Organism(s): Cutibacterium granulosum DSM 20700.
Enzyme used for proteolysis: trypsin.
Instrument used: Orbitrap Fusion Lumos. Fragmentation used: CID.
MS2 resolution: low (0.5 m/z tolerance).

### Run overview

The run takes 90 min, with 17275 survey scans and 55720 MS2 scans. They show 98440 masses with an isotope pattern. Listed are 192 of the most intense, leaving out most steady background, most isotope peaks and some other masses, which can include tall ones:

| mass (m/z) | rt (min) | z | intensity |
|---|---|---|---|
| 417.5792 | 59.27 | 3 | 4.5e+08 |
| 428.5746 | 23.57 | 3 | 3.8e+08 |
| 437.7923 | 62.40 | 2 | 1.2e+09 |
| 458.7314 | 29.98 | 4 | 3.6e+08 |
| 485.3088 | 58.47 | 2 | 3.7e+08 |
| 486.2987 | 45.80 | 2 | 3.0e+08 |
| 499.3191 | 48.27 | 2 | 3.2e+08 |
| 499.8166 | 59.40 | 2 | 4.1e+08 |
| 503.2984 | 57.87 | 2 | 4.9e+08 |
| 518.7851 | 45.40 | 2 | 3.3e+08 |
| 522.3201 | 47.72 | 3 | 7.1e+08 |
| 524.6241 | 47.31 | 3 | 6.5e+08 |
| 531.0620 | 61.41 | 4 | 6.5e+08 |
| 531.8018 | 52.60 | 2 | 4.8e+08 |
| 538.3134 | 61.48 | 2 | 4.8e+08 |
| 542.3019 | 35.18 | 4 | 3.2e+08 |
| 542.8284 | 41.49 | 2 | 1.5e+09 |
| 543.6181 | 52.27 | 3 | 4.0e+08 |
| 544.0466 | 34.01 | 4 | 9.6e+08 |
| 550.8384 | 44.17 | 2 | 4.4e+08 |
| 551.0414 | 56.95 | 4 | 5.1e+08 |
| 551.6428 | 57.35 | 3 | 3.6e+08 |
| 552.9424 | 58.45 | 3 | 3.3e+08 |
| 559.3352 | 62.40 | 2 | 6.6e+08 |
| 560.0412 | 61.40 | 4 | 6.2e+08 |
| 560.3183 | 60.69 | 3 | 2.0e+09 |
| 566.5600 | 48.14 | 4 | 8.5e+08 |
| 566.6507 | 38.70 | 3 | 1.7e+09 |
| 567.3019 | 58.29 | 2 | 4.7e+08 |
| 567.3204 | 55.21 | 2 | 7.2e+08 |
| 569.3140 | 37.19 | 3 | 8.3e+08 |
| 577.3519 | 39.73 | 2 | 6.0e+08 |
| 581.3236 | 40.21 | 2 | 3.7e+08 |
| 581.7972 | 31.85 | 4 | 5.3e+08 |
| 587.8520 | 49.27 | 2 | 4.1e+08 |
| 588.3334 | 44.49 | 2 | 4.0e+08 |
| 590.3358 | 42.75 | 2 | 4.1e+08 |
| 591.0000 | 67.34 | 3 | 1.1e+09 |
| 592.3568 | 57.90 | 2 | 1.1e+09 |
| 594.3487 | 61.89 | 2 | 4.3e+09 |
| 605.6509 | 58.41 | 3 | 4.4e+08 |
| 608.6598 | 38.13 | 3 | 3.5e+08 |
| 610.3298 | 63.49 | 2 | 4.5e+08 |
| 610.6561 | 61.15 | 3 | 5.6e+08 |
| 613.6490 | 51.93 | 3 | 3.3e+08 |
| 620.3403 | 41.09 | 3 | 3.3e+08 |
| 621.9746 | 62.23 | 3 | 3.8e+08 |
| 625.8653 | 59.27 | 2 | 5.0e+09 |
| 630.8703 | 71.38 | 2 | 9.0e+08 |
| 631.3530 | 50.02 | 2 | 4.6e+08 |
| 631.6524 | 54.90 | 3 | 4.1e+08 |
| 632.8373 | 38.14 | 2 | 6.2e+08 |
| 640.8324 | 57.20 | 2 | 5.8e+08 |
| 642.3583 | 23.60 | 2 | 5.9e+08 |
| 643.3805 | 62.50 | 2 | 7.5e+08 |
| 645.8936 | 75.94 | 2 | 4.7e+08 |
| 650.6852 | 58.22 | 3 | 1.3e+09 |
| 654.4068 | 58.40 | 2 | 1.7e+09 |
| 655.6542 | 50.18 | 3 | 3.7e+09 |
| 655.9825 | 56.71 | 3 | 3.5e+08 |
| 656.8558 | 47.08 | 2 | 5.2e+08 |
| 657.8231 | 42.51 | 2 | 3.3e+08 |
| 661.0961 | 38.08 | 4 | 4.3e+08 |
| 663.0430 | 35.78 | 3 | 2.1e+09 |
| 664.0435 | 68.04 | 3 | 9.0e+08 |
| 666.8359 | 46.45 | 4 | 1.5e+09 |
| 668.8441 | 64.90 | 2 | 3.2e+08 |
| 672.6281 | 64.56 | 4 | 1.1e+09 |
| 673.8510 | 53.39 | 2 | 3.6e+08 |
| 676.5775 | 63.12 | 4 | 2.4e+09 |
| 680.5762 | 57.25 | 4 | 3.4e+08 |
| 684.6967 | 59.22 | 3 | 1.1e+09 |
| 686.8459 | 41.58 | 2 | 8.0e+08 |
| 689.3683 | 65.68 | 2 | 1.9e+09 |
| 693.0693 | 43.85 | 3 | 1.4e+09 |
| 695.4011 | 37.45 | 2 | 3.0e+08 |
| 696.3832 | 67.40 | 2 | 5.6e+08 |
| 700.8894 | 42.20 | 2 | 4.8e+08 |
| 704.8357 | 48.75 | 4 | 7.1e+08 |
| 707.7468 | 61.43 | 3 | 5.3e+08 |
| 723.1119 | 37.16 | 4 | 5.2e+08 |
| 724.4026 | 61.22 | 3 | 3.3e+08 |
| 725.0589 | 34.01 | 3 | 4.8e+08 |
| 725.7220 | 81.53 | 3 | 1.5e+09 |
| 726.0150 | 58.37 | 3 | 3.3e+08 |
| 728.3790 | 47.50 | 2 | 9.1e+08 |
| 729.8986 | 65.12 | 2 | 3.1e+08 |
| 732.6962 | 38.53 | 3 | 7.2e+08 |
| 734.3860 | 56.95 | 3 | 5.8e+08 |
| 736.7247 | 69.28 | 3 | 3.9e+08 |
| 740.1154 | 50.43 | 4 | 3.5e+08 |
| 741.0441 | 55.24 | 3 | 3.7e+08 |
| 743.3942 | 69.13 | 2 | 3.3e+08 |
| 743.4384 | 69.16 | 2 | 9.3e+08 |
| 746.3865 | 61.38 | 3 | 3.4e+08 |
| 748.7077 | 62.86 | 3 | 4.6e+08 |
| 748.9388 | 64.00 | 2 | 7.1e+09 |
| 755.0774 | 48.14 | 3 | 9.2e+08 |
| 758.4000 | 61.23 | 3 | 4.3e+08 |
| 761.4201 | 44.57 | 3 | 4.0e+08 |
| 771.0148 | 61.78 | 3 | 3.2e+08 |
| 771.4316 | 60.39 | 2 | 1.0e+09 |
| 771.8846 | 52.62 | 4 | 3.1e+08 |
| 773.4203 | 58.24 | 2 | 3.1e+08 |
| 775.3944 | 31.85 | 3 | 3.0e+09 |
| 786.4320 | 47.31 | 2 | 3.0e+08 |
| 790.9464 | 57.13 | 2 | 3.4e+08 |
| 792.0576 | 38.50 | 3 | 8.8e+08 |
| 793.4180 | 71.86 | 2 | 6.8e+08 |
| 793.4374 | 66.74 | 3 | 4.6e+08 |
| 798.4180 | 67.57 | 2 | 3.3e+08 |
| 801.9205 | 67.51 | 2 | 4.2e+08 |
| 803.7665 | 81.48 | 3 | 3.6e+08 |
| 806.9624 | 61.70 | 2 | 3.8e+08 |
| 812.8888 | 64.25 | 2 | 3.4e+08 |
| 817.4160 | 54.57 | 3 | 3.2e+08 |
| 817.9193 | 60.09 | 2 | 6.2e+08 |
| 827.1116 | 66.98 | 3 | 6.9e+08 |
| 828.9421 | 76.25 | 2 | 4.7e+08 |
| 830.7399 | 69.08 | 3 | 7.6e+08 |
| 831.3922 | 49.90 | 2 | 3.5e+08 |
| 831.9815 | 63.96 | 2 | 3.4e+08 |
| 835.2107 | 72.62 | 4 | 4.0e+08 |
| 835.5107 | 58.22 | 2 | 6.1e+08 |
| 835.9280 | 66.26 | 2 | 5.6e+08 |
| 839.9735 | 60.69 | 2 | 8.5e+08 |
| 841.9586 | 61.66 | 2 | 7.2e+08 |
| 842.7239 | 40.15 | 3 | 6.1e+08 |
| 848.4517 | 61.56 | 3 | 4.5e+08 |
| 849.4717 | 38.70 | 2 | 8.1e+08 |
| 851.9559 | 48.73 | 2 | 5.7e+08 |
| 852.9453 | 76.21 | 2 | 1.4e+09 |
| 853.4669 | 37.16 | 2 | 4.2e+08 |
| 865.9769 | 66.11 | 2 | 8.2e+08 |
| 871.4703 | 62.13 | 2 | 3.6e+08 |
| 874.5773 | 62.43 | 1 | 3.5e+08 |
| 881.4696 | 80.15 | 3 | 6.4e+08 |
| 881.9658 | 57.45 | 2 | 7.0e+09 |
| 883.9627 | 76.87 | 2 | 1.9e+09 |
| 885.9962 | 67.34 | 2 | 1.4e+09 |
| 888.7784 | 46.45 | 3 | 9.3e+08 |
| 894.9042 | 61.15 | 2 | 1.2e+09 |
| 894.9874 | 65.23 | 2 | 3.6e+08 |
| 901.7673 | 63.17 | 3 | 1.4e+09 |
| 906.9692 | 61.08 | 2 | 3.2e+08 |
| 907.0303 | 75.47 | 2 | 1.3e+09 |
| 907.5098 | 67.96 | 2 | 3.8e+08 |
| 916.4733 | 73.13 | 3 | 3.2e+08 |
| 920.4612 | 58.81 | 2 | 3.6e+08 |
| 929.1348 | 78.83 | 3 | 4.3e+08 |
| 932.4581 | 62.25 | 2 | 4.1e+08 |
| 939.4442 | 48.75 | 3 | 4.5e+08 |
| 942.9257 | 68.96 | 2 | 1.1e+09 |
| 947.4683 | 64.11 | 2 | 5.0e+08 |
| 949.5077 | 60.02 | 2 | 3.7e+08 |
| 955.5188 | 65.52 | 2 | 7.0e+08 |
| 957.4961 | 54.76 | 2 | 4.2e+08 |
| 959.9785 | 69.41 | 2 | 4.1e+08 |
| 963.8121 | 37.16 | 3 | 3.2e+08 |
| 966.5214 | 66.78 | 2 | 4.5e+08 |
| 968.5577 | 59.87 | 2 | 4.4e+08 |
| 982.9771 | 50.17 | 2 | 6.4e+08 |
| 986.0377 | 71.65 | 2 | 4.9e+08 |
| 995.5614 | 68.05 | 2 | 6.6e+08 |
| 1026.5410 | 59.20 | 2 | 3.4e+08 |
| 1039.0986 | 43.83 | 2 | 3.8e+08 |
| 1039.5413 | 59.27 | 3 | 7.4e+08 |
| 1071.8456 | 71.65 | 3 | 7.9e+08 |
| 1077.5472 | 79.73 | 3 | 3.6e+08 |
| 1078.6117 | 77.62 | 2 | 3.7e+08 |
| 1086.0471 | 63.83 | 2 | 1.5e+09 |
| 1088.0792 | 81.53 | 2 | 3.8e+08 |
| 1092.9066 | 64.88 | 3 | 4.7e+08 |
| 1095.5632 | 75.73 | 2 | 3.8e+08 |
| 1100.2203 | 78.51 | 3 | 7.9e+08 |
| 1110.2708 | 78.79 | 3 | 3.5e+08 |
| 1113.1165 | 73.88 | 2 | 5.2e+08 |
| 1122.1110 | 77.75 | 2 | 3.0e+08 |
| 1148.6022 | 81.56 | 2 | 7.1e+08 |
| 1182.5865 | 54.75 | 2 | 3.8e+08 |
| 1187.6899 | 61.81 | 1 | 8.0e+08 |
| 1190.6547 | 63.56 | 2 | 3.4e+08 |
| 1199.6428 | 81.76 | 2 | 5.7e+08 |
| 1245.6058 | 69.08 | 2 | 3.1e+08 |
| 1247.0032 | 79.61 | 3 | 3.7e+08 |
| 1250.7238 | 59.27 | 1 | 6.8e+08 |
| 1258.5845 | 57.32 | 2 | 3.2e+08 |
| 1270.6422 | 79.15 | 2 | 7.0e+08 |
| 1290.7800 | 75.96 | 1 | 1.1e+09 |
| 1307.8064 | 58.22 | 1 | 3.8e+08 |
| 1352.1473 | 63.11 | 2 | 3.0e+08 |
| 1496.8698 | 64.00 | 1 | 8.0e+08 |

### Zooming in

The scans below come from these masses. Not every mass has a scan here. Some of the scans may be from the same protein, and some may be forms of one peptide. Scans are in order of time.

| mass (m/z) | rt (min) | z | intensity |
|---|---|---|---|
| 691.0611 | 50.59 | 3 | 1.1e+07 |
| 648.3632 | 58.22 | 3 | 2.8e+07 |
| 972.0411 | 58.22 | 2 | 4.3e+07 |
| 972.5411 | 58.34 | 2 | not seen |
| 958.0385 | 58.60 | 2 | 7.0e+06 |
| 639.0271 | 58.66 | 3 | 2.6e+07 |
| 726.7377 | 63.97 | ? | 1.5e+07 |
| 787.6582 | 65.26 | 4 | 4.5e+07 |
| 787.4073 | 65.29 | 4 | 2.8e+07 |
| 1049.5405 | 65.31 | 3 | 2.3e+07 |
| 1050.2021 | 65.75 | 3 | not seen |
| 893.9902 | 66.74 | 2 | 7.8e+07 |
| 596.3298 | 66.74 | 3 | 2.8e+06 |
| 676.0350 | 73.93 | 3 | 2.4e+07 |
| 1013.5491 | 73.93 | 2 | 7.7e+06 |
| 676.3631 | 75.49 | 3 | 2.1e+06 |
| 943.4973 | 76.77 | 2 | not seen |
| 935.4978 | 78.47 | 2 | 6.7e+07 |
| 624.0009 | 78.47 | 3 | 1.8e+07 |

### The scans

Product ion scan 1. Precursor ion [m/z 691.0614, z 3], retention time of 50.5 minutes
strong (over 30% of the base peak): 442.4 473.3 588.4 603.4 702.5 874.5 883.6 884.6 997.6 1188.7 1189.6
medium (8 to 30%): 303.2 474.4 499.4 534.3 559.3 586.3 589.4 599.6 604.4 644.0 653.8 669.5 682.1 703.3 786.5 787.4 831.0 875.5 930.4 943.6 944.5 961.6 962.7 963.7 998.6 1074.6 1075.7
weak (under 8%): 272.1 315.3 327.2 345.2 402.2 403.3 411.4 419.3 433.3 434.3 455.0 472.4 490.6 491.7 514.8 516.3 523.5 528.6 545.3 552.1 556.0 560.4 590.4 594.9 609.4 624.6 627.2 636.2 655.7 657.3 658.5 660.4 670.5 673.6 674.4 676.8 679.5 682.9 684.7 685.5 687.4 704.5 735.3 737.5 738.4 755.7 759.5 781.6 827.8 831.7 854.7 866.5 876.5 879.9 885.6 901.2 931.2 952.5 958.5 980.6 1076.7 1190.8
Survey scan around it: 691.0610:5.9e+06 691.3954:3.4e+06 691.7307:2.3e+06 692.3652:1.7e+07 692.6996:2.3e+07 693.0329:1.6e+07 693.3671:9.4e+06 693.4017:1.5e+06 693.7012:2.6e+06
Likeliest peptide: RIYGIVGDSLNPVVDAVRK 0.99
Protein: Pyruvate dehydrogenase (L860_02975, A0A9X5R426)
Peak labels: 303.2 [y2], 402.2 [y3], 473.3 [y4], 588.4 [y5], 687.4 [y6], 786.5 [y7], 883.6 [y8], 442.4 [y8^2], 997.6 [y9], 499.4 [y9^2], 556.0 [y10^2], 599.6 [y11^2], 433.3 [b3], 603.4 [b5], 702.5 [b6], 759.5 [b7], 874.5 [b8], 961.6 [b9], 1074.6 [b10], 1188.7 [b11], 594.9 [b11^2], 669.5 [y6-H2O], 866.5 [y8-NH3], 944.5 [b9-NH3], 474.4 [y4 13C], 589.4 [y5 13C], 604.4 [b5 13C], 703.3 [b6 13C], 787.4 [y7 13C], 875.5 [b8 13C], 884.6 [y8 13C], 998.6 [y9 13C], 1189.6 [b11 13C]

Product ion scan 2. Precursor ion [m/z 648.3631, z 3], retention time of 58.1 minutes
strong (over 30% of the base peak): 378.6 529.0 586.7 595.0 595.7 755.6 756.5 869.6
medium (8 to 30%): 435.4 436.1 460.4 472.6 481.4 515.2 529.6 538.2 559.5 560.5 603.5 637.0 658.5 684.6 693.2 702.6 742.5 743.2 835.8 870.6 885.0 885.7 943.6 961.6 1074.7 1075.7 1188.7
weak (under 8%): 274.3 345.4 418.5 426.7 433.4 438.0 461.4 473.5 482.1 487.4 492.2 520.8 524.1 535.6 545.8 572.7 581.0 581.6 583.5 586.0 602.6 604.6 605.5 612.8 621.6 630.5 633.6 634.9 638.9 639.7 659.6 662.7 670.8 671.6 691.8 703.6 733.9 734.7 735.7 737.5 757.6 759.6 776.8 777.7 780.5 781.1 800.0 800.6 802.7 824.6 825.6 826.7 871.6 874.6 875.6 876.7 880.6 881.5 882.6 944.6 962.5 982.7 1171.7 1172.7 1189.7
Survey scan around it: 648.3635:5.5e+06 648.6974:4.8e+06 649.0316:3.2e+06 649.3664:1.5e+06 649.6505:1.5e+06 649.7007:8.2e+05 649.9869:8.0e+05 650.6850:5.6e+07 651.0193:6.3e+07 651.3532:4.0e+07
Against scan 1, the neutral mass is about 128.09 Da lighter. Recurring here: that scan's b5, b6, b7, b8, b9, b10, b11 and b11^2. Shifted by that mass: scan 1's y3 to 274.3 (y2 here), y4 to 345.4 (y3 here), y5 to 460.4 (y4 here), y6 to 559.5 (y5 here), y7 to 658.5 (y6 here).
Likeliest peptide: RIYGIVGDSLNPVVDAVR 0.99
Protein: Pyruvate dehydrogenase (L860_02975, A0A9X5R426)
Peak labels: 274.3 [y2], 345.4 [y3], 460.4 [y4], 559.5 [y5], 658.5 [y6], 755.6 [y7], 378.6 [y7^2], 869.6 [y8], 435.4 [y8^2], 982.7 [y9], 433.4 [b3], 603.5 [b5], 702.6 [b6], 759.6 [b7], 874.6 [b8], 961.6 [b9], 481.4 [b9^2], 1074.7 [b10], 538.2 [b10^2], 1188.7 [b11], 595.0 [b11^2], 693.2 [b13^2], 835.8 [b16^2], 737.5 [y7-H2O], 943.6 [b9-H2O], 472.6 [b9-H2O^2], 529.0 [b10-H2O^2], 742.5 [b14^2 or b7-NH3], 885.0 [b17^2 or y17-H2O^2], 461.4 [y4 13C], 560.5 [y5 13C], 604.6 [b5 13C], 659.6 [y6 13C], 703.6 [b6 13C], 756.5 [y7 13C], 870.6 [y8 13C], 875.6 [b8 13C], 962.5 [b9 13C], 1075.7 [b10 13C], 1189.7 [b11 13C]

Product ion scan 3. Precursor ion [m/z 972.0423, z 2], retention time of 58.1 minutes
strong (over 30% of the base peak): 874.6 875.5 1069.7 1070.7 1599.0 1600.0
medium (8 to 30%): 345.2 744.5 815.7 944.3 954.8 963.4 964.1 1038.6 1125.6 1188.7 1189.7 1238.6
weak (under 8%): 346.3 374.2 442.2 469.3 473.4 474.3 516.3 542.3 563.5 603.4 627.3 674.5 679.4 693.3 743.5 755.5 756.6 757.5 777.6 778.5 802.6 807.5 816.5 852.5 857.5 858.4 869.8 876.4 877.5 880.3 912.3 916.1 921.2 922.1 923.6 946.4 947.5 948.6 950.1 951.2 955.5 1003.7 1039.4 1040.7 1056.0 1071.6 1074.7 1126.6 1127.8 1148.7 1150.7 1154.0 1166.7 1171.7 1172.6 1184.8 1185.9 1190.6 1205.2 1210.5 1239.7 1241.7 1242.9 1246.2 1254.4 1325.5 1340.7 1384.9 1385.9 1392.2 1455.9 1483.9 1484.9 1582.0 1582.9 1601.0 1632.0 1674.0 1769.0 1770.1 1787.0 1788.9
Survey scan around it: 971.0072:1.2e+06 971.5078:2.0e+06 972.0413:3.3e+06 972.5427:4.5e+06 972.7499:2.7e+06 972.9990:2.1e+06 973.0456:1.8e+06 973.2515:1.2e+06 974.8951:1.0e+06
Same neutral mass as scan 2, in a different charge state and at about the same time. The peaks in common include scan 2's b5, b8, b10, b11, y3 and y7.
Likeliest peptide: RIYGIVGDSLNPVVDAVR 0.99
Protein: Pyruvate dehydrogenase (L860_02975, A0A9X5R426)
Peak labels: 345.2 [y3], 755.5 [y7], 1069.7 [y10], 1184.8 [y11], 1241.7 [y12], 1340.7 [y13], 1674.0 [y16], 1787.0 [y17], 603.4 [b5], 874.6 [b8], 1074.7 [b10], 1188.7 [b11], 1384.9 [b13], 1483.9 [b14], 1599.0 [b15], 1166.7 [y11-H2O], 473.4 [b4-NH3], 857.5 [b8-NH3], 1171.7 [b11-NH3], 1582.0 [b15-NH3], 674.5 [a6], 1455.9 [a14], 963.4 [parent-H2O^2], 875.5 [b8 13C], 1070.7 [y10 13C], 1172.6 [b11-NH3 13C], 1189.7 [b11 13C], 1242.9 [y12 13C], 1484.9 [b14 13C], 1582.9 [b15-NH3 13C], 1600.0 [b15 13C]

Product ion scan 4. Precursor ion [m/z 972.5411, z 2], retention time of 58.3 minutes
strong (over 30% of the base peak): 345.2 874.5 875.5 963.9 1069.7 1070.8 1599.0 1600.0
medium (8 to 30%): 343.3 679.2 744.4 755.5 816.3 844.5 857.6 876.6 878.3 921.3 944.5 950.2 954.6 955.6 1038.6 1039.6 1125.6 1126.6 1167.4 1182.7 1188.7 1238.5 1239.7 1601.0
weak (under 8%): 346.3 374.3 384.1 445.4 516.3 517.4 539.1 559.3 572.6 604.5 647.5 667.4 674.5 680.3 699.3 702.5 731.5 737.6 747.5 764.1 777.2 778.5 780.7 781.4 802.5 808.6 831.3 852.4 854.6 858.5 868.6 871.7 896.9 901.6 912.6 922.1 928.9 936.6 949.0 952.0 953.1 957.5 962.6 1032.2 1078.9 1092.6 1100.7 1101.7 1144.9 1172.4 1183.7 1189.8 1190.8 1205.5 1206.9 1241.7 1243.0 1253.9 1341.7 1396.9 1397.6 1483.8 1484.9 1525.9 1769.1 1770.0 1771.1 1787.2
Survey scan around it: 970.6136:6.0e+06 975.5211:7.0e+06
Likeliest peptide: RIYGIVGDSLNPVVDAVR picked at isotope +1 0.70
Protein: Pyruvate dehydrogenase (L860_02975, A0A9X5R426), if the peptide is right
Peak labels: 345.2 [y3], 559.3 [y5], 755.5 [y7], 1069.7 [y10], 1241.7 [y12], 702.5 [b6], 874.5 [b8], 1188.7 [b11], 1483.8 [b14], 1599.0 [b15], 852.4 [y8-NH3], 857.6 [b8-NH3], 944.5 [b9-NH3], 674.5 [a6], 731.5 [a7], 963.9 [parent-NH3^2], 858.5 [b8-NH3 13C], 875.5 [b8 13C], 1070.8 [y10 13C], 1189.8 [b11 13C], 1600.0 [b15 13C]

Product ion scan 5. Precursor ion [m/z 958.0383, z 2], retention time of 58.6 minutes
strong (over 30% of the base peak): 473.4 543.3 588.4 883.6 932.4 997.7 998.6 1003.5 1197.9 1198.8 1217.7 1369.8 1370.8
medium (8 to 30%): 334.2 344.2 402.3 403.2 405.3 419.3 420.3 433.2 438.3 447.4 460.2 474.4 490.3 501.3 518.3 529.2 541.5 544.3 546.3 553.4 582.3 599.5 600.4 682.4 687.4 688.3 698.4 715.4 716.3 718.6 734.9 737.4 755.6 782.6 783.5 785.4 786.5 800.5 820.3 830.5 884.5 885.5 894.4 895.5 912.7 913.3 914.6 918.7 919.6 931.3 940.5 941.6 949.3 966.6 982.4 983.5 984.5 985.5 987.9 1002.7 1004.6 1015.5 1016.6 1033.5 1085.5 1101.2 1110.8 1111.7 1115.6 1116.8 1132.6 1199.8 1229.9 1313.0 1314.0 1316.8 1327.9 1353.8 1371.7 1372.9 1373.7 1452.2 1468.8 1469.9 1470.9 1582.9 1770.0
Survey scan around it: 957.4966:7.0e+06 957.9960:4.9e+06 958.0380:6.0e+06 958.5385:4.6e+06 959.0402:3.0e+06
Against scan 1, the neutral mass is about 156.10 Da lighter. Shared peaks include that scan's y3, y4, y5, y6, y7, y8, y9 and y11^2. Moved by the same mass: that scan's b5 to 447.4 (b4 here), b6 to 546.3 (b5 here), b10 to 918.7 (b9 here).
Likeliest peptide: IYGIVGDSLNPVVDAVRK 0.99
Protein: Pyruvate dehydrogenase (L860_02975, A0A9X5R426)
Peak labels: 402.3 [y3], 473.4 [y4], 588.4 [y5], 687.4 [y6], 786.5 [y7], 883.6 [y8], 997.7 [y9], 1110.8 [y10], 1197.9 [y11], 599.5 [y11^2], 1369.8 [y13], 1468.8 [y14], 334.2 [b3], 447.4 [b4], 546.3 [b5], 918.7 [b9], 1327.9 [b13], 419.3 [a4], 518.3 [a5], 949.3 [parent-H2O^2], 474.4 [y4 13C], 688.3 [y6 13C], 884.5 [y8 13C], 1198.8 [y11 13C], 1370.8 [y13 13C], 1469.9 [y14 13C]

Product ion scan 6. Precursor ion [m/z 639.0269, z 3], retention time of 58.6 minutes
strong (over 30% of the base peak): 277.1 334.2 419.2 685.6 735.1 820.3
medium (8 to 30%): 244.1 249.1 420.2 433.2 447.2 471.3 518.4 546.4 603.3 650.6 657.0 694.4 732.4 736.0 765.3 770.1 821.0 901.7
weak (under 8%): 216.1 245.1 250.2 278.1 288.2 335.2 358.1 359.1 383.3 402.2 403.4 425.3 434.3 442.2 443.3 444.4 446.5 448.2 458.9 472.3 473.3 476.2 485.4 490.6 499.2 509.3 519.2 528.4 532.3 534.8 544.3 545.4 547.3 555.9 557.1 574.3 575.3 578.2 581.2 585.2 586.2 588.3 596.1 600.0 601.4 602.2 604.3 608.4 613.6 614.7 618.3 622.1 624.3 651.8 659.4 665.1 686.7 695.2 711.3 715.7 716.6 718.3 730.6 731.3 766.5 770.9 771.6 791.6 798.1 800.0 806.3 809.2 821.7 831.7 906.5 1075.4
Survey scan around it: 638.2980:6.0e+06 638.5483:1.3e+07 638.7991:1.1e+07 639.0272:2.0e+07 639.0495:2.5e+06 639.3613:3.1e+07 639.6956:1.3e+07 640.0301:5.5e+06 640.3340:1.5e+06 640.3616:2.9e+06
The same neutral mass as scan 5, at another charge and at about the same time. Shared peaks include scan 5's b3, b4, b5 and y4.
Likeliest peptide: IYGIVGDSLNPVVDAVRK 0.99
Protein: Pyruvate dehydrogenase (L860_02975, A0A9X5R426)
Peak labels: 473.3 [y4], 555.9 [y10^2], 657.0 [y12^2], 685.6 [y13^2], 735.1 [y14^2], 820.3 [y16^2], 901.7 [y17^2], 277.1 [b2], 334.2 [b3], 447.2 [b4], 546.4 [b5], 603.3 [b6], 249.1 [a2], 419.2 [a4], 448.2 [b4 13C], 547.3 [b5 13C], 604.3 [b6 13C]

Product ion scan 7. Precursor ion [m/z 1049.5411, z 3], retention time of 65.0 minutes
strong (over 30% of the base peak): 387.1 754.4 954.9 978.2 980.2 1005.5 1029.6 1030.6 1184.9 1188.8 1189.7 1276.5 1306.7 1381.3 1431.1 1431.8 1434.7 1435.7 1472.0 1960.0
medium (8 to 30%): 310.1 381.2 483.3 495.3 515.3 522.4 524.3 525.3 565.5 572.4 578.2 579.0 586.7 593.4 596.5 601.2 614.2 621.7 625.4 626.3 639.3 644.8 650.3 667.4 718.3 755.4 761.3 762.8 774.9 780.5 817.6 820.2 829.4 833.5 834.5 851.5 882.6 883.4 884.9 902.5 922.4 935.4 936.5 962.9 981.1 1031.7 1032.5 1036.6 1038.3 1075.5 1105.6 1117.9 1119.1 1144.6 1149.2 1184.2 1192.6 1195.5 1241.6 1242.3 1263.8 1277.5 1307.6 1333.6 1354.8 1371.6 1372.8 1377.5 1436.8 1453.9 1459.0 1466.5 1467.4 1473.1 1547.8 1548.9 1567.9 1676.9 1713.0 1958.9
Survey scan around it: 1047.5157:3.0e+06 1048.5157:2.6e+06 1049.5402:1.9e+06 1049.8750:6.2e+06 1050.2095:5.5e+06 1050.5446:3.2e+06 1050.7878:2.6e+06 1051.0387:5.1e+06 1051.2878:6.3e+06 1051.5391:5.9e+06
Likeliest peptide: SQAPVLAIASHIPSVQIGANYFQETHPDR 0.99
Protein: Pyruvate dehydrogenase (L860_02975, A0A9X5R426)
Peak labels: 387.1 [y3], 524.3 [y4], 625.4 [y5], 754.4 [y6], 882.6 [y7], 1029.6 [y8], 515.3 [y8^2], 1192.6 [y9], 1306.7 [y10], 1377.5 [y11], 1434.7 [y12], 1547.8 [y13], 621.7 [y16^3], 1958.9 [y17], 980.2 [y17^2], 1036.6 [y18^2], 1184.2 [y21^2], 1276.5 [y23^2], 1431.1 [y26^2], 1466.5 [y27^2], 483.3 [b5], 596.5 [b6], 667.4 [b7], 780.5 [b8], 1075.5 [b11], 1188.8 [b12], 1372.8 [b14], 1472.0 [b15], 1713.0 [b17], 833.5 [b9-H2O], 1453.9 [b15-H2O], 851.5 [b9 or y23^3], 978.2 [b20^2 or y27^3], 755.4 [y6 13C], 883.4 [y7 13C], 1189.7 [b12 13C], 1307.6 [y10 13C], 1473.1 [b15 13C], 1548.9 [y13 13C]

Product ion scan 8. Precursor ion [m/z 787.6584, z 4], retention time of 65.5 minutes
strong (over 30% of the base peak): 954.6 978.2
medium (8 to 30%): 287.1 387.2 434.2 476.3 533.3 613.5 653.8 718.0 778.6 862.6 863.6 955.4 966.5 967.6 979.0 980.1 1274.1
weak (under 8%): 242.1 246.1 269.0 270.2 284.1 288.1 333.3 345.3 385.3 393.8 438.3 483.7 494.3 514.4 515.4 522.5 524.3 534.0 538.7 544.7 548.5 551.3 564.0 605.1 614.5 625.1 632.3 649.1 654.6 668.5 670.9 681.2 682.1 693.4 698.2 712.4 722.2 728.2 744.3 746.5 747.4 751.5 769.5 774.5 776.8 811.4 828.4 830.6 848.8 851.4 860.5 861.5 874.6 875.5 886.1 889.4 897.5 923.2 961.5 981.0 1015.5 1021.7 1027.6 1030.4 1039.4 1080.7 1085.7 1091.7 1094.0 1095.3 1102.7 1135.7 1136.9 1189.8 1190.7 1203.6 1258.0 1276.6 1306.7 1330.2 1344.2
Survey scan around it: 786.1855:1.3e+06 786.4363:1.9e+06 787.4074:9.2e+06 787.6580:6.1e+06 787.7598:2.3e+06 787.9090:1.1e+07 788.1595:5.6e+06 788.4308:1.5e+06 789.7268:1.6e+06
Likeliest peptide: SQAPVLAIASHIPSVQIGANYFQETHPDR picked at isotope +1 0.95
Protein: Pyruvate dehydrogenase (L860_02975, A0A9X5R426)
Peak labels: 387.2 [y3], 524.3 [y4], 625.1 [y5], 1306.7 [y10], 718.0 [y12^2], 980.1 [y17^2], 954.6 [y26^3], 287.1 [b3], 978.2 [b20^2], 653.8 [y10^2 or y17^3]

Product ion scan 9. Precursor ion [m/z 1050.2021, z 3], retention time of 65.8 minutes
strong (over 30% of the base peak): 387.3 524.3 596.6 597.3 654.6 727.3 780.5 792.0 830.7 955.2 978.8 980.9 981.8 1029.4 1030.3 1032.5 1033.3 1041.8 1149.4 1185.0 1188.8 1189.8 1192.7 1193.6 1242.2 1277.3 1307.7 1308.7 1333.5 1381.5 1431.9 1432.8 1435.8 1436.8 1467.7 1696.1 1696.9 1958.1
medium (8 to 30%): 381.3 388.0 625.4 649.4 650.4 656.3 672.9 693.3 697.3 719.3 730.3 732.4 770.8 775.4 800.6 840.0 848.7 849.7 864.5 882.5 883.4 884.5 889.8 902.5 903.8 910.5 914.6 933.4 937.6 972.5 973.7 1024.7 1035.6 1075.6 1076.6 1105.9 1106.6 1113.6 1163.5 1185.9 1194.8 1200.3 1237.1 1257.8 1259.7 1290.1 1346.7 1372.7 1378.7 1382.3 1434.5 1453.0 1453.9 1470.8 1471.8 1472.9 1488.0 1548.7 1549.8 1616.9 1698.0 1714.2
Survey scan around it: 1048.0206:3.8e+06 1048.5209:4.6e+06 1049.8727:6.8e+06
Against scan 7, this peptide measures about 1.98 Da heavier. The peaks in common include that scan's b6, b8, b11, b12, b15, y3, y4 and y5.
Likeliest peptide: SQAPVLAIASHIPSVQIGAN(+0.98)YFQ(+0.98)ETHPDR 0.70; SQAPVLAIASHIPSVQ(+0.98)IGAN(+0.98)YFQETHPDR 0.10
Localization is not certain.
Protein: Pyruvate dehydrogenase (L860_02975, A0A9X5R426), if the peptide is right
Peak labels (best match): 387.3 [y3], 524.3 [y4], 625.4 [y5], 1030.3 [y8], 1308.7 [y10], 1436.8 [y12], 980.9 [y17^2], 654.6 [y17^3], 1149.4 [y20^2], 1185.0 [y21^2], 1277.3 [y23^2], 1333.5 [y24^2], 1431.9 [y26^2], 955.2 [y26^3], 1467.7 [y27^2], 596.6 [b6], 780.5 [b8], 1075.6 [b11], 1188.8 [b12], 1471.8 [b15], 800.6 [b16^2], 1488.0 [b28^2], 649.4 [b7-H2O], 1453.9 [b15-H2O], 1257.8 [a13], 978.8 [b20^2 or y27^3], 1372.7 [b14 or b26-H2O^2], 1076.6 [b11 13C], 1472.9 [b15 13C]

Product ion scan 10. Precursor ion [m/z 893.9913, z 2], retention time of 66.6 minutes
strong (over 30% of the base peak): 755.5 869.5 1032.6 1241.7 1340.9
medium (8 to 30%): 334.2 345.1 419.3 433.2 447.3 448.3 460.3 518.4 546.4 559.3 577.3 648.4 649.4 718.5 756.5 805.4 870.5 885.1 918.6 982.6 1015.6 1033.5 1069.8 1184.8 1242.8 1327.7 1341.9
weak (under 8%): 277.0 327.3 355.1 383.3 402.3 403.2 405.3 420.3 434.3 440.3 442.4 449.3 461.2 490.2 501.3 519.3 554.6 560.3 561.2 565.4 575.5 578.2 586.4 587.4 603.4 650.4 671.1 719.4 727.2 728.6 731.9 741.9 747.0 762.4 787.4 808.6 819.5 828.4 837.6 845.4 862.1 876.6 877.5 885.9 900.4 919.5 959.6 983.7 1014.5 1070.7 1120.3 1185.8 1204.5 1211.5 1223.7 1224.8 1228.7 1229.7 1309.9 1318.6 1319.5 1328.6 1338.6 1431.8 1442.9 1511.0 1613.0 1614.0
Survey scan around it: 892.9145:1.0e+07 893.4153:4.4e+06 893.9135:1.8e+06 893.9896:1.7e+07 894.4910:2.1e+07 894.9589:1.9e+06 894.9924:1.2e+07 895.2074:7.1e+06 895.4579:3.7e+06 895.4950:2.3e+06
Against scan 6, the neutral mass is about 128.09 Da lighter. Recurring here: scan 6's b3, b4, b5 and b6. Moved by the same mass: that scan's y4 to 345.1 (y3 here).
Likeliest peptide: IYGIVGDSLNPVVDAVR 0.99
Protein: Pyruvate dehydrogenase (L860_02975, A0A9X5R426)
Peak labels: 345.1 [y3], 460.3 [y4], 559.3 [y5], 755.5 [y7], 869.5 [y8], 982.6 [y9], 1069.8 [y10], 1184.8 [y11], 1241.7 [y12], 1340.9 [y13], 334.2 [b3], 447.3 [b4], 546.4 [b5], 603.4 [b6], 718.5 [b7], 805.4 [b8], 918.6 [b9], 1032.6 [b10], 1228.7 [b12], 1327.7 [b13], 1442.9 [b14], 1613.0 [b16], 327.3 [y3-H2O], 1223.7 [y12-H2O], 787.4 [b8-H2O], 900.4 [b9-H2O], 1014.5 [b10-H2O], 1015.6 [b10-NH3], 1309.9 [b13-H2O], 419.3 [a4], 518.4 [a5], 575.5 [a6], 885.1 [parent-H2O^2], 461.2 [y4 13C], 560.3 [y5 13C], 719.4 [b7 13C], 756.5 [y7 13C], 870.5 [y8 13C], 919.5 [b9 13C], 983.7 [y9 13C], 1033.5 [b10 13C], 1070.7 [y10 13C], 1185.8 [y11 13C], 1242.8 [y12 13C], 1328.6 [b13 13C], 1341.9 [y13 13C], 1614.0 [b16 13C]

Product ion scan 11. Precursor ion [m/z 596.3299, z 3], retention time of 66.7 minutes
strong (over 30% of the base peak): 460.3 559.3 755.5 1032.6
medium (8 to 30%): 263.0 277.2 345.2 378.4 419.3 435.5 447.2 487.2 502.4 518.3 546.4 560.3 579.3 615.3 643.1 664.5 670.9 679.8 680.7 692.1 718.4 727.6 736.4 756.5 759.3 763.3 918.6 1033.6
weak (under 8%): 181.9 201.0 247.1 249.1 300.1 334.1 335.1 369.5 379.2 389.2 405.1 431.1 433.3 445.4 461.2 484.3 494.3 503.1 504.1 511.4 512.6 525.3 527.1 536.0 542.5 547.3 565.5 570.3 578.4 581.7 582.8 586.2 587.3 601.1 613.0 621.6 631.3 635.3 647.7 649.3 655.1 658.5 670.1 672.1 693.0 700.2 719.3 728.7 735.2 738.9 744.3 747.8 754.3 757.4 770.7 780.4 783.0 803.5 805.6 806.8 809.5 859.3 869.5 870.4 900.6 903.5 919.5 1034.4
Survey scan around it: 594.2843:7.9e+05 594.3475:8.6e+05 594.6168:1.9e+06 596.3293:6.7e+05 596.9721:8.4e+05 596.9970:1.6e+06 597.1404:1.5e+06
Same neutral mass as scan 10, in a different charge state and at about the same time. Shared peaks include that scan's b7, b9, b10, y3, y4, y5, y7 and y8.
Likeliest peptide: IYGIVGDSLNPVVDAVR 0.99
Protein: Pyruvate dehydrogenase (L860_02975, A0A9X5R426)
Peak labels: 345.2 [y3], 460.3 [y4], 559.3 [y5], 658.5 [y6], 755.5 [y7], 378.4 [y7^2], 869.5 [y8], 435.5 [y8^2], 670.9 [y13^2], 727.6 [y14^2], 277.2 [b2], 334.1 [b3], 447.2 [b4], 546.4 [b5], 718.4 [b7], 918.6 [b9], 1032.6 [b10], 615.3 [b12^2], 664.5 [b13^2], 461.2 [y4 13C], 547.3 [b5 13C], 560.3 [y5 13C], 756.5 [y7 13C], 870.4 [y8 13C], 919.5 [b9 13C], 1033.6 [b10 13C]

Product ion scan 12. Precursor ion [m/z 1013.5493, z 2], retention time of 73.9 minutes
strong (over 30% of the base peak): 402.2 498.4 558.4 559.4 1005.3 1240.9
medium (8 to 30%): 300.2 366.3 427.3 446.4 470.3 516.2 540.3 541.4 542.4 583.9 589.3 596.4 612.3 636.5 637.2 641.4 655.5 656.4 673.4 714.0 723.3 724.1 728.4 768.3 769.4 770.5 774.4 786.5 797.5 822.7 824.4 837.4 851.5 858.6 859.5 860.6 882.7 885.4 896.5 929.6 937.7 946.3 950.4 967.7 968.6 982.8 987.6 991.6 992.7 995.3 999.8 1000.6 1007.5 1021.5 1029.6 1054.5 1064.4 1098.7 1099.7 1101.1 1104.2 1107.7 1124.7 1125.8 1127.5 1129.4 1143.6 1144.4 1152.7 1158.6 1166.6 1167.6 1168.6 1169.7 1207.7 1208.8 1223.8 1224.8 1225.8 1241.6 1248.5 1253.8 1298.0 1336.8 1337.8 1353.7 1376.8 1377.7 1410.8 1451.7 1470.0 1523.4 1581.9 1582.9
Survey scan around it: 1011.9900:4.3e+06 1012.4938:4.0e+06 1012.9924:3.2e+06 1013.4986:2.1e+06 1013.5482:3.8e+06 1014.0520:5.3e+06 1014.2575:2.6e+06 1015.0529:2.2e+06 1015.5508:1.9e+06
Likeliest peptide: MNVAEQLVNQLLDAGVRR 0.90
Protein: Pyruvate dehydrogenase (L860_02975, A0A9X5R426)
Peak labels: 558.4 [y5], 1240.9 [y11], 885.4 [b8], 999.8 [b9], 1127.5 [b10], 470.3 [y4-NH3], 540.3 [y5-H2O], 768.3 [b7-H2O], 1451.7 [b13-NH3], 655.5 [b6-H2O or y6-H2O], 656.4 [b6-NH3 or y6-NH3], 673.4 [y6 or b6], 769.4 [b7-NH3 or y7-NH3], 786.5 [y7 or b7], 1223.8 [y11-NH3 or b11-NH3], 1336.8 [b12-NH3 or y12-NH3], 1353.7 [b12 or y12], 559.4 [y5 13C]

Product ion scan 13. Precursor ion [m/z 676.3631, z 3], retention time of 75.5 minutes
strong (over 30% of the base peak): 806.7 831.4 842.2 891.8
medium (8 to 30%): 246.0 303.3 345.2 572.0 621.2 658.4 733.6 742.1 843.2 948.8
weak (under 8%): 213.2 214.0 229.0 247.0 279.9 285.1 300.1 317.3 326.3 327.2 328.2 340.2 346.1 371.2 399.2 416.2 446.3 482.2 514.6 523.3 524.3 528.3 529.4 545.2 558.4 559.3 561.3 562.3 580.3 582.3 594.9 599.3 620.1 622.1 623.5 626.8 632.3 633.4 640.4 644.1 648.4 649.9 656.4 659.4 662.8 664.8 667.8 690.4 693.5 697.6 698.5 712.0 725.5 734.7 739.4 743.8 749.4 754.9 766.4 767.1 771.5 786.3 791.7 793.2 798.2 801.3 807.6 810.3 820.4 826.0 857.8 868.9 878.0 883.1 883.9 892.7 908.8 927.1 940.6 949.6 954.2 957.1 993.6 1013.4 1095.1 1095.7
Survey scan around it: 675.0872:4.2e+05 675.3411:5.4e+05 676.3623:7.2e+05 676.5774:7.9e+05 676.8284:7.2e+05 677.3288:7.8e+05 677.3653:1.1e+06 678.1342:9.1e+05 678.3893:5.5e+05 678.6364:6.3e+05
Likeliest peptide: MNVAEQLVN(+0.98)QLLDAGVRR 0.45; MNVAEQLVNQ(+0.98)LLDAGVRR 0.40
Localization is not certain.
Protein: Pyruvate dehydrogenase (L860_02975, A0A9X5R426)
Peak labels (best match): 558.4 [y5], 572.0 [y10^2], 742.1 [y13^2], 806.7 [y14^2], 842.2 [y15^2], 891.8 [y16^2], 948.8 [y17^2], 246.0 [b2], 345.2 [b3], 416.2 [b4], 545.2 [b5], 621.2 [b11^2 or y11^2]

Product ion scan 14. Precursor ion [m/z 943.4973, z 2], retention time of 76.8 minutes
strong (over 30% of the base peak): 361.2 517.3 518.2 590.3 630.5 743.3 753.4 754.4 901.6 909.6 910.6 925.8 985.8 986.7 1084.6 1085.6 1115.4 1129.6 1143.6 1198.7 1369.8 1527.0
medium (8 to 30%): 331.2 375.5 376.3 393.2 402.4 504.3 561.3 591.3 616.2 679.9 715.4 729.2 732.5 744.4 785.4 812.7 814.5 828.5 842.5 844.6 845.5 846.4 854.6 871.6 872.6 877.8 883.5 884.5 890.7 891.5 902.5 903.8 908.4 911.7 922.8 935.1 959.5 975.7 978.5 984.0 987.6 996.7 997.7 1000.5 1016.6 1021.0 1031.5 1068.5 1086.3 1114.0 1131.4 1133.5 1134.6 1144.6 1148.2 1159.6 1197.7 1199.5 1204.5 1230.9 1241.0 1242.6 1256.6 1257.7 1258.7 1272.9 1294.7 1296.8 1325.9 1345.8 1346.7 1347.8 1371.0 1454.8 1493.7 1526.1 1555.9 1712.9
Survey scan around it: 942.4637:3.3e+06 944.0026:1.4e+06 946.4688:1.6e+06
Likeliest peptide: M(+15.99)NVAEQLVNQLLDAGVR 0.99
Protein: Pyruvate dehydrogenase (L860_02975, A0A9X5R426)
Peak labels: 331.2 [y3], 402.4 [y4], 517.3 [y5], 630.5 [y6], 871.6 [y8], 985.8 [y9], 1084.6 [y10], 1197.7 [y11], 1325.9 [y12], 1454.8 [y13], 361.2 [b3], 561.3 [b5], 901.6 [b8], 1143.6 [b10], 1256.6 [b11], 1369.8 [b12], 1555.9 [b14], 854.6 [y8-NH3], 785.4 [b7-NH3], 883.5 [b8-H2O], 884.5 [b8-NH3], 518.2 [y5 13C], 902.5 [b8 13C], 986.7 [y9 13C], 1144.6 [b10 13C], 1371.0 [b12 13C]

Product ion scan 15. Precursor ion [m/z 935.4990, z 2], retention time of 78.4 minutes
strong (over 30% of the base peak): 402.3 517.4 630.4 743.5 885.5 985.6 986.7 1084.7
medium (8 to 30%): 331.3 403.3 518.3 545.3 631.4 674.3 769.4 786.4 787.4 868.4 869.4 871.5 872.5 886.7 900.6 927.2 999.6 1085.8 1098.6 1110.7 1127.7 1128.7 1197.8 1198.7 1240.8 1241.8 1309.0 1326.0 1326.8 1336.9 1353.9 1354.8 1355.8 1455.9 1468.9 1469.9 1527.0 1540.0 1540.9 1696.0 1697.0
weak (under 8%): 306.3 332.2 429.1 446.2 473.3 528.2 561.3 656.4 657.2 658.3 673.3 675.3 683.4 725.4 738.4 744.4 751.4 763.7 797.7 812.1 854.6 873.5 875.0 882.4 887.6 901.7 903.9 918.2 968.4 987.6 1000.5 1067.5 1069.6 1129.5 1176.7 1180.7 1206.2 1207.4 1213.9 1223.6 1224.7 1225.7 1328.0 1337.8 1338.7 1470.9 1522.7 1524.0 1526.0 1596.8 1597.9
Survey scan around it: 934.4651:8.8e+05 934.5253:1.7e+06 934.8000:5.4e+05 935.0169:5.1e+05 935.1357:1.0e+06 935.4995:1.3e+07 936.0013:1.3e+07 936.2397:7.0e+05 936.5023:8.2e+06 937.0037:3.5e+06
Against scan 14, this peptide measures about 16.00 Da lighter. Shared peaks include that scan's y3, y4, y5, y6, y8, y9, y10 and y11. Shifted by that mass: scan 14's b5 to 545.3, b8 to 885.5, b10 to 1127.7, b11 to 1240.8, b12 to 1353.9.
Likeliest peptide: MNVAEQLVNQLLDAGVR 0.99
Protein: Pyruvate dehydrogenase (L860_02975, A0A9X5R426)
Peak labels: 331.3 [y3], 402.3 [y4], 517.4 [y5], 630.4 [y6], 743.5 [y7], 871.5 [y8], 985.6 [y9], 1084.7 [y10], 1197.8 [y11], 1526.0 [y14], 763.7 [y14^2], 545.3 [b5], 673.3 [b6], 786.4 [b7], 885.5 [b8], 999.6 [b9], 1127.7 [b10], 1240.8 [b11], 1353.9 [b12], 1468.9 [b13], 1596.8 [b15], 1696.0 [b16], 725.4 [y7-H2O], 854.6 [y8-NH3], 1180.7 [y11-NH3], 528.2 [b5-NH3], 656.4 [b6-NH3], 769.4 [b7-NH3], 868.4 [b8-NH3], 1110.7 [b10-NH3], 1223.6 [b11-NH3], 403.3 [y4 13C], 518.3 [y5 13C], 631.4 [y6 13C], 744.4 [y7 13C], 787.4 [b7 13C], 869.4 [b8-NH3 13C], 886.7 [b8 13C], 986.7 [y9 13C], 1000.5 [b9 13C], 1085.8 [y10 13C], 1224.7 [b11-NH3 13C], 1241.8 [b11 13C], 1354.8 [b12 13C], 1469.9 [b13 13C], 1597.9 [b15 13C], 1697.0 [b16 13C]

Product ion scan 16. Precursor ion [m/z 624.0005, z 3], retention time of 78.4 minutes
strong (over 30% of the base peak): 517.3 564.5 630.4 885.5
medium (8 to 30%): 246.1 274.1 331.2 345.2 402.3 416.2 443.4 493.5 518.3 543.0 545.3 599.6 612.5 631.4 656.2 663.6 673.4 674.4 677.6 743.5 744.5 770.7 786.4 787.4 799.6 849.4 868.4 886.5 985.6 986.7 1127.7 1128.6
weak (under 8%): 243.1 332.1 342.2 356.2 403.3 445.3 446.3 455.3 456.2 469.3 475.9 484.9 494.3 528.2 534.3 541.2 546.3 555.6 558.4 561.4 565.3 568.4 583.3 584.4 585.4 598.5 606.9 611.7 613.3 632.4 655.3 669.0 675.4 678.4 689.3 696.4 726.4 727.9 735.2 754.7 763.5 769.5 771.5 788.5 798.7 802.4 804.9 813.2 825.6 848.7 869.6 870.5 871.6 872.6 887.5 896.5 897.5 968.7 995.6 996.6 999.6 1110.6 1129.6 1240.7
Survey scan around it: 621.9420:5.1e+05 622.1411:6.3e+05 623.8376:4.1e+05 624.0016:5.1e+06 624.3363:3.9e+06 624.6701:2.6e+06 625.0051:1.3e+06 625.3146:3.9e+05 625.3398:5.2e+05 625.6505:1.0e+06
Same neutral mass as scan 15, in a different charge state and at about the same time. Recurring here: that scan's y3, y4, y5, y6, y7, y8, y9 and y14^2.
Likeliest peptide: MNVAEQLVNQLLDAGVR 0.99
Protein: Pyruvate dehydrogenase (L860_02975, A0A9X5R426)
Peak labels: 274.1 [y2], 331.2 [y3], 402.3 [y4], 517.3 [y5], 630.4 [y6], 743.5 [y7], 871.6 [y8], 985.6 [y9], 493.5 [y9^2], 543.0 [y10^2], 599.6 [y11^2], 663.6 [y12^2], 727.9 [y13^2], 763.5 [y14^2], 813.2 [y15^2], 246.1 [b2], 345.2 [b3], 416.2 [b4], 545.3 [b5], 673.4 [b6], 786.4 [b7], 885.5 [b8], 443.4 [b8^2], 999.6 [b9], 1127.7 [b10], 564.5 [b10^2], 1240.7 [b11], 677.6 [b12^2], 770.7 [b14^2], 528.2 [b5-NH3], 868.4 [b8-NH3], 403.3 [y4 13C], 518.3 [y5 13C], 546.3 [b5 13C], 631.4 [y6 13C], 744.5 [y7 13C], 787.4 [b7 13C], 869.6 [b8-NH3 13C], 872.6 [y8 13C], 886.5 [b8 13C], 986.7 [y9 13C], 1128.6 [b10 13C]

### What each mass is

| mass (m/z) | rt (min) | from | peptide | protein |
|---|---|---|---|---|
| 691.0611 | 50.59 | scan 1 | RIYGIVGDSLNPVVDAVRK | Pyruvate dehydrogenase (A0A9X5R426) |
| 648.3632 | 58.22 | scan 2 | RIYGIVGDSLNPVVDAVR | Pyruvate dehydrogenase (A0A9X5R426) |
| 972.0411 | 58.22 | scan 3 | RIYGIVGDSLNPVVDAVR | Pyruvate dehydrogenase (A0A9X5R426) |
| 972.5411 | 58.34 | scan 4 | RIYGIVGDSLNPVVDAVR picked at isotope +1 (uncertain) | Pyruvate dehydrogenase (A0A9X5R426), if the peptide is right |
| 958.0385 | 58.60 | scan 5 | IYGIVGDSLNPVVDAVRK | Pyruvate dehydrogenase (A0A9X5R426) |
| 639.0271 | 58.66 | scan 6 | IYGIVGDSLNPVVDAVRK | Pyruvate dehydrogenase (A0A9X5R426) |
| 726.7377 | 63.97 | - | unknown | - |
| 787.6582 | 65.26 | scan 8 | SQAPVLAIASHIPSVQIGANYFQETHPDR picked at isotope +1 | Pyruvate dehydrogenase (A0A9X5R426) |
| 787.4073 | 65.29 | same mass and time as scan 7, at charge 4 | SQAPVLAIASHIPSVQIGANYFQETHPDR | Pyruvate dehydrogenase (A0A9X5R426) |
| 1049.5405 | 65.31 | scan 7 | SQAPVLAIASHIPSVQIGANYFQETHPDR | Pyruvate dehydrogenase (A0A9X5R426) |
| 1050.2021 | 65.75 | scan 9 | SQAPVLAIASHIPSVQIGAN(+0.98)YFQ(+0.98)ETHPDR (uncertain) | Pyruvate dehydrogenase (A0A9X5R426), if the peptide is right |
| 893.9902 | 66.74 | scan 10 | IYGIVGDSLNPVVDAVR | Pyruvate dehydrogenase (A0A9X5R426) |
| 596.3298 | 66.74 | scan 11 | IYGIVGDSLNPVVDAVR | Pyruvate dehydrogenase (A0A9X5R426) |
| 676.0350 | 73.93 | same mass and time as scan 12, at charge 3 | MNVAEQLVNQLLDAGVRR | Pyruvate dehydrogenase (A0A9X5R426) |
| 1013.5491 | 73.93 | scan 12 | MNVAEQLVNQLLDAGVRR | Pyruvate dehydrogenase (A0A9X5R426) |
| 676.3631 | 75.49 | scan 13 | MNVAEQLVN(+0.98)QLLDAGVRR (site uncertain) | Pyruvate dehydrogenase (A0A9X5R426) |
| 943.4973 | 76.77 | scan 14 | M(+15.99)NVAEQLVNQLLDAGVR | Pyruvate dehydrogenase (A0A9X5R426) |
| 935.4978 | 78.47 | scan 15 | MNVAEQLVNQLLDAGVR | Pyruvate dehydrogenase (A0A9X5R426) |
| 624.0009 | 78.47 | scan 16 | MNVAEQLVNQLLDAGVR | Pyruvate dehydrogenase (A0A9X5R426) |

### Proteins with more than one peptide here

- Scans 1, 2, 3, 5, 6, 7, 8, 10, 11, 12, 13, 14, 15 and 16: 7 peptides of Pyruvate dehydrogenase (L860_02975, A0A9X5R426). These scans cover residues 12-47 and 105-133 of its 590 residues. Scans 4 and 9 may belong here too.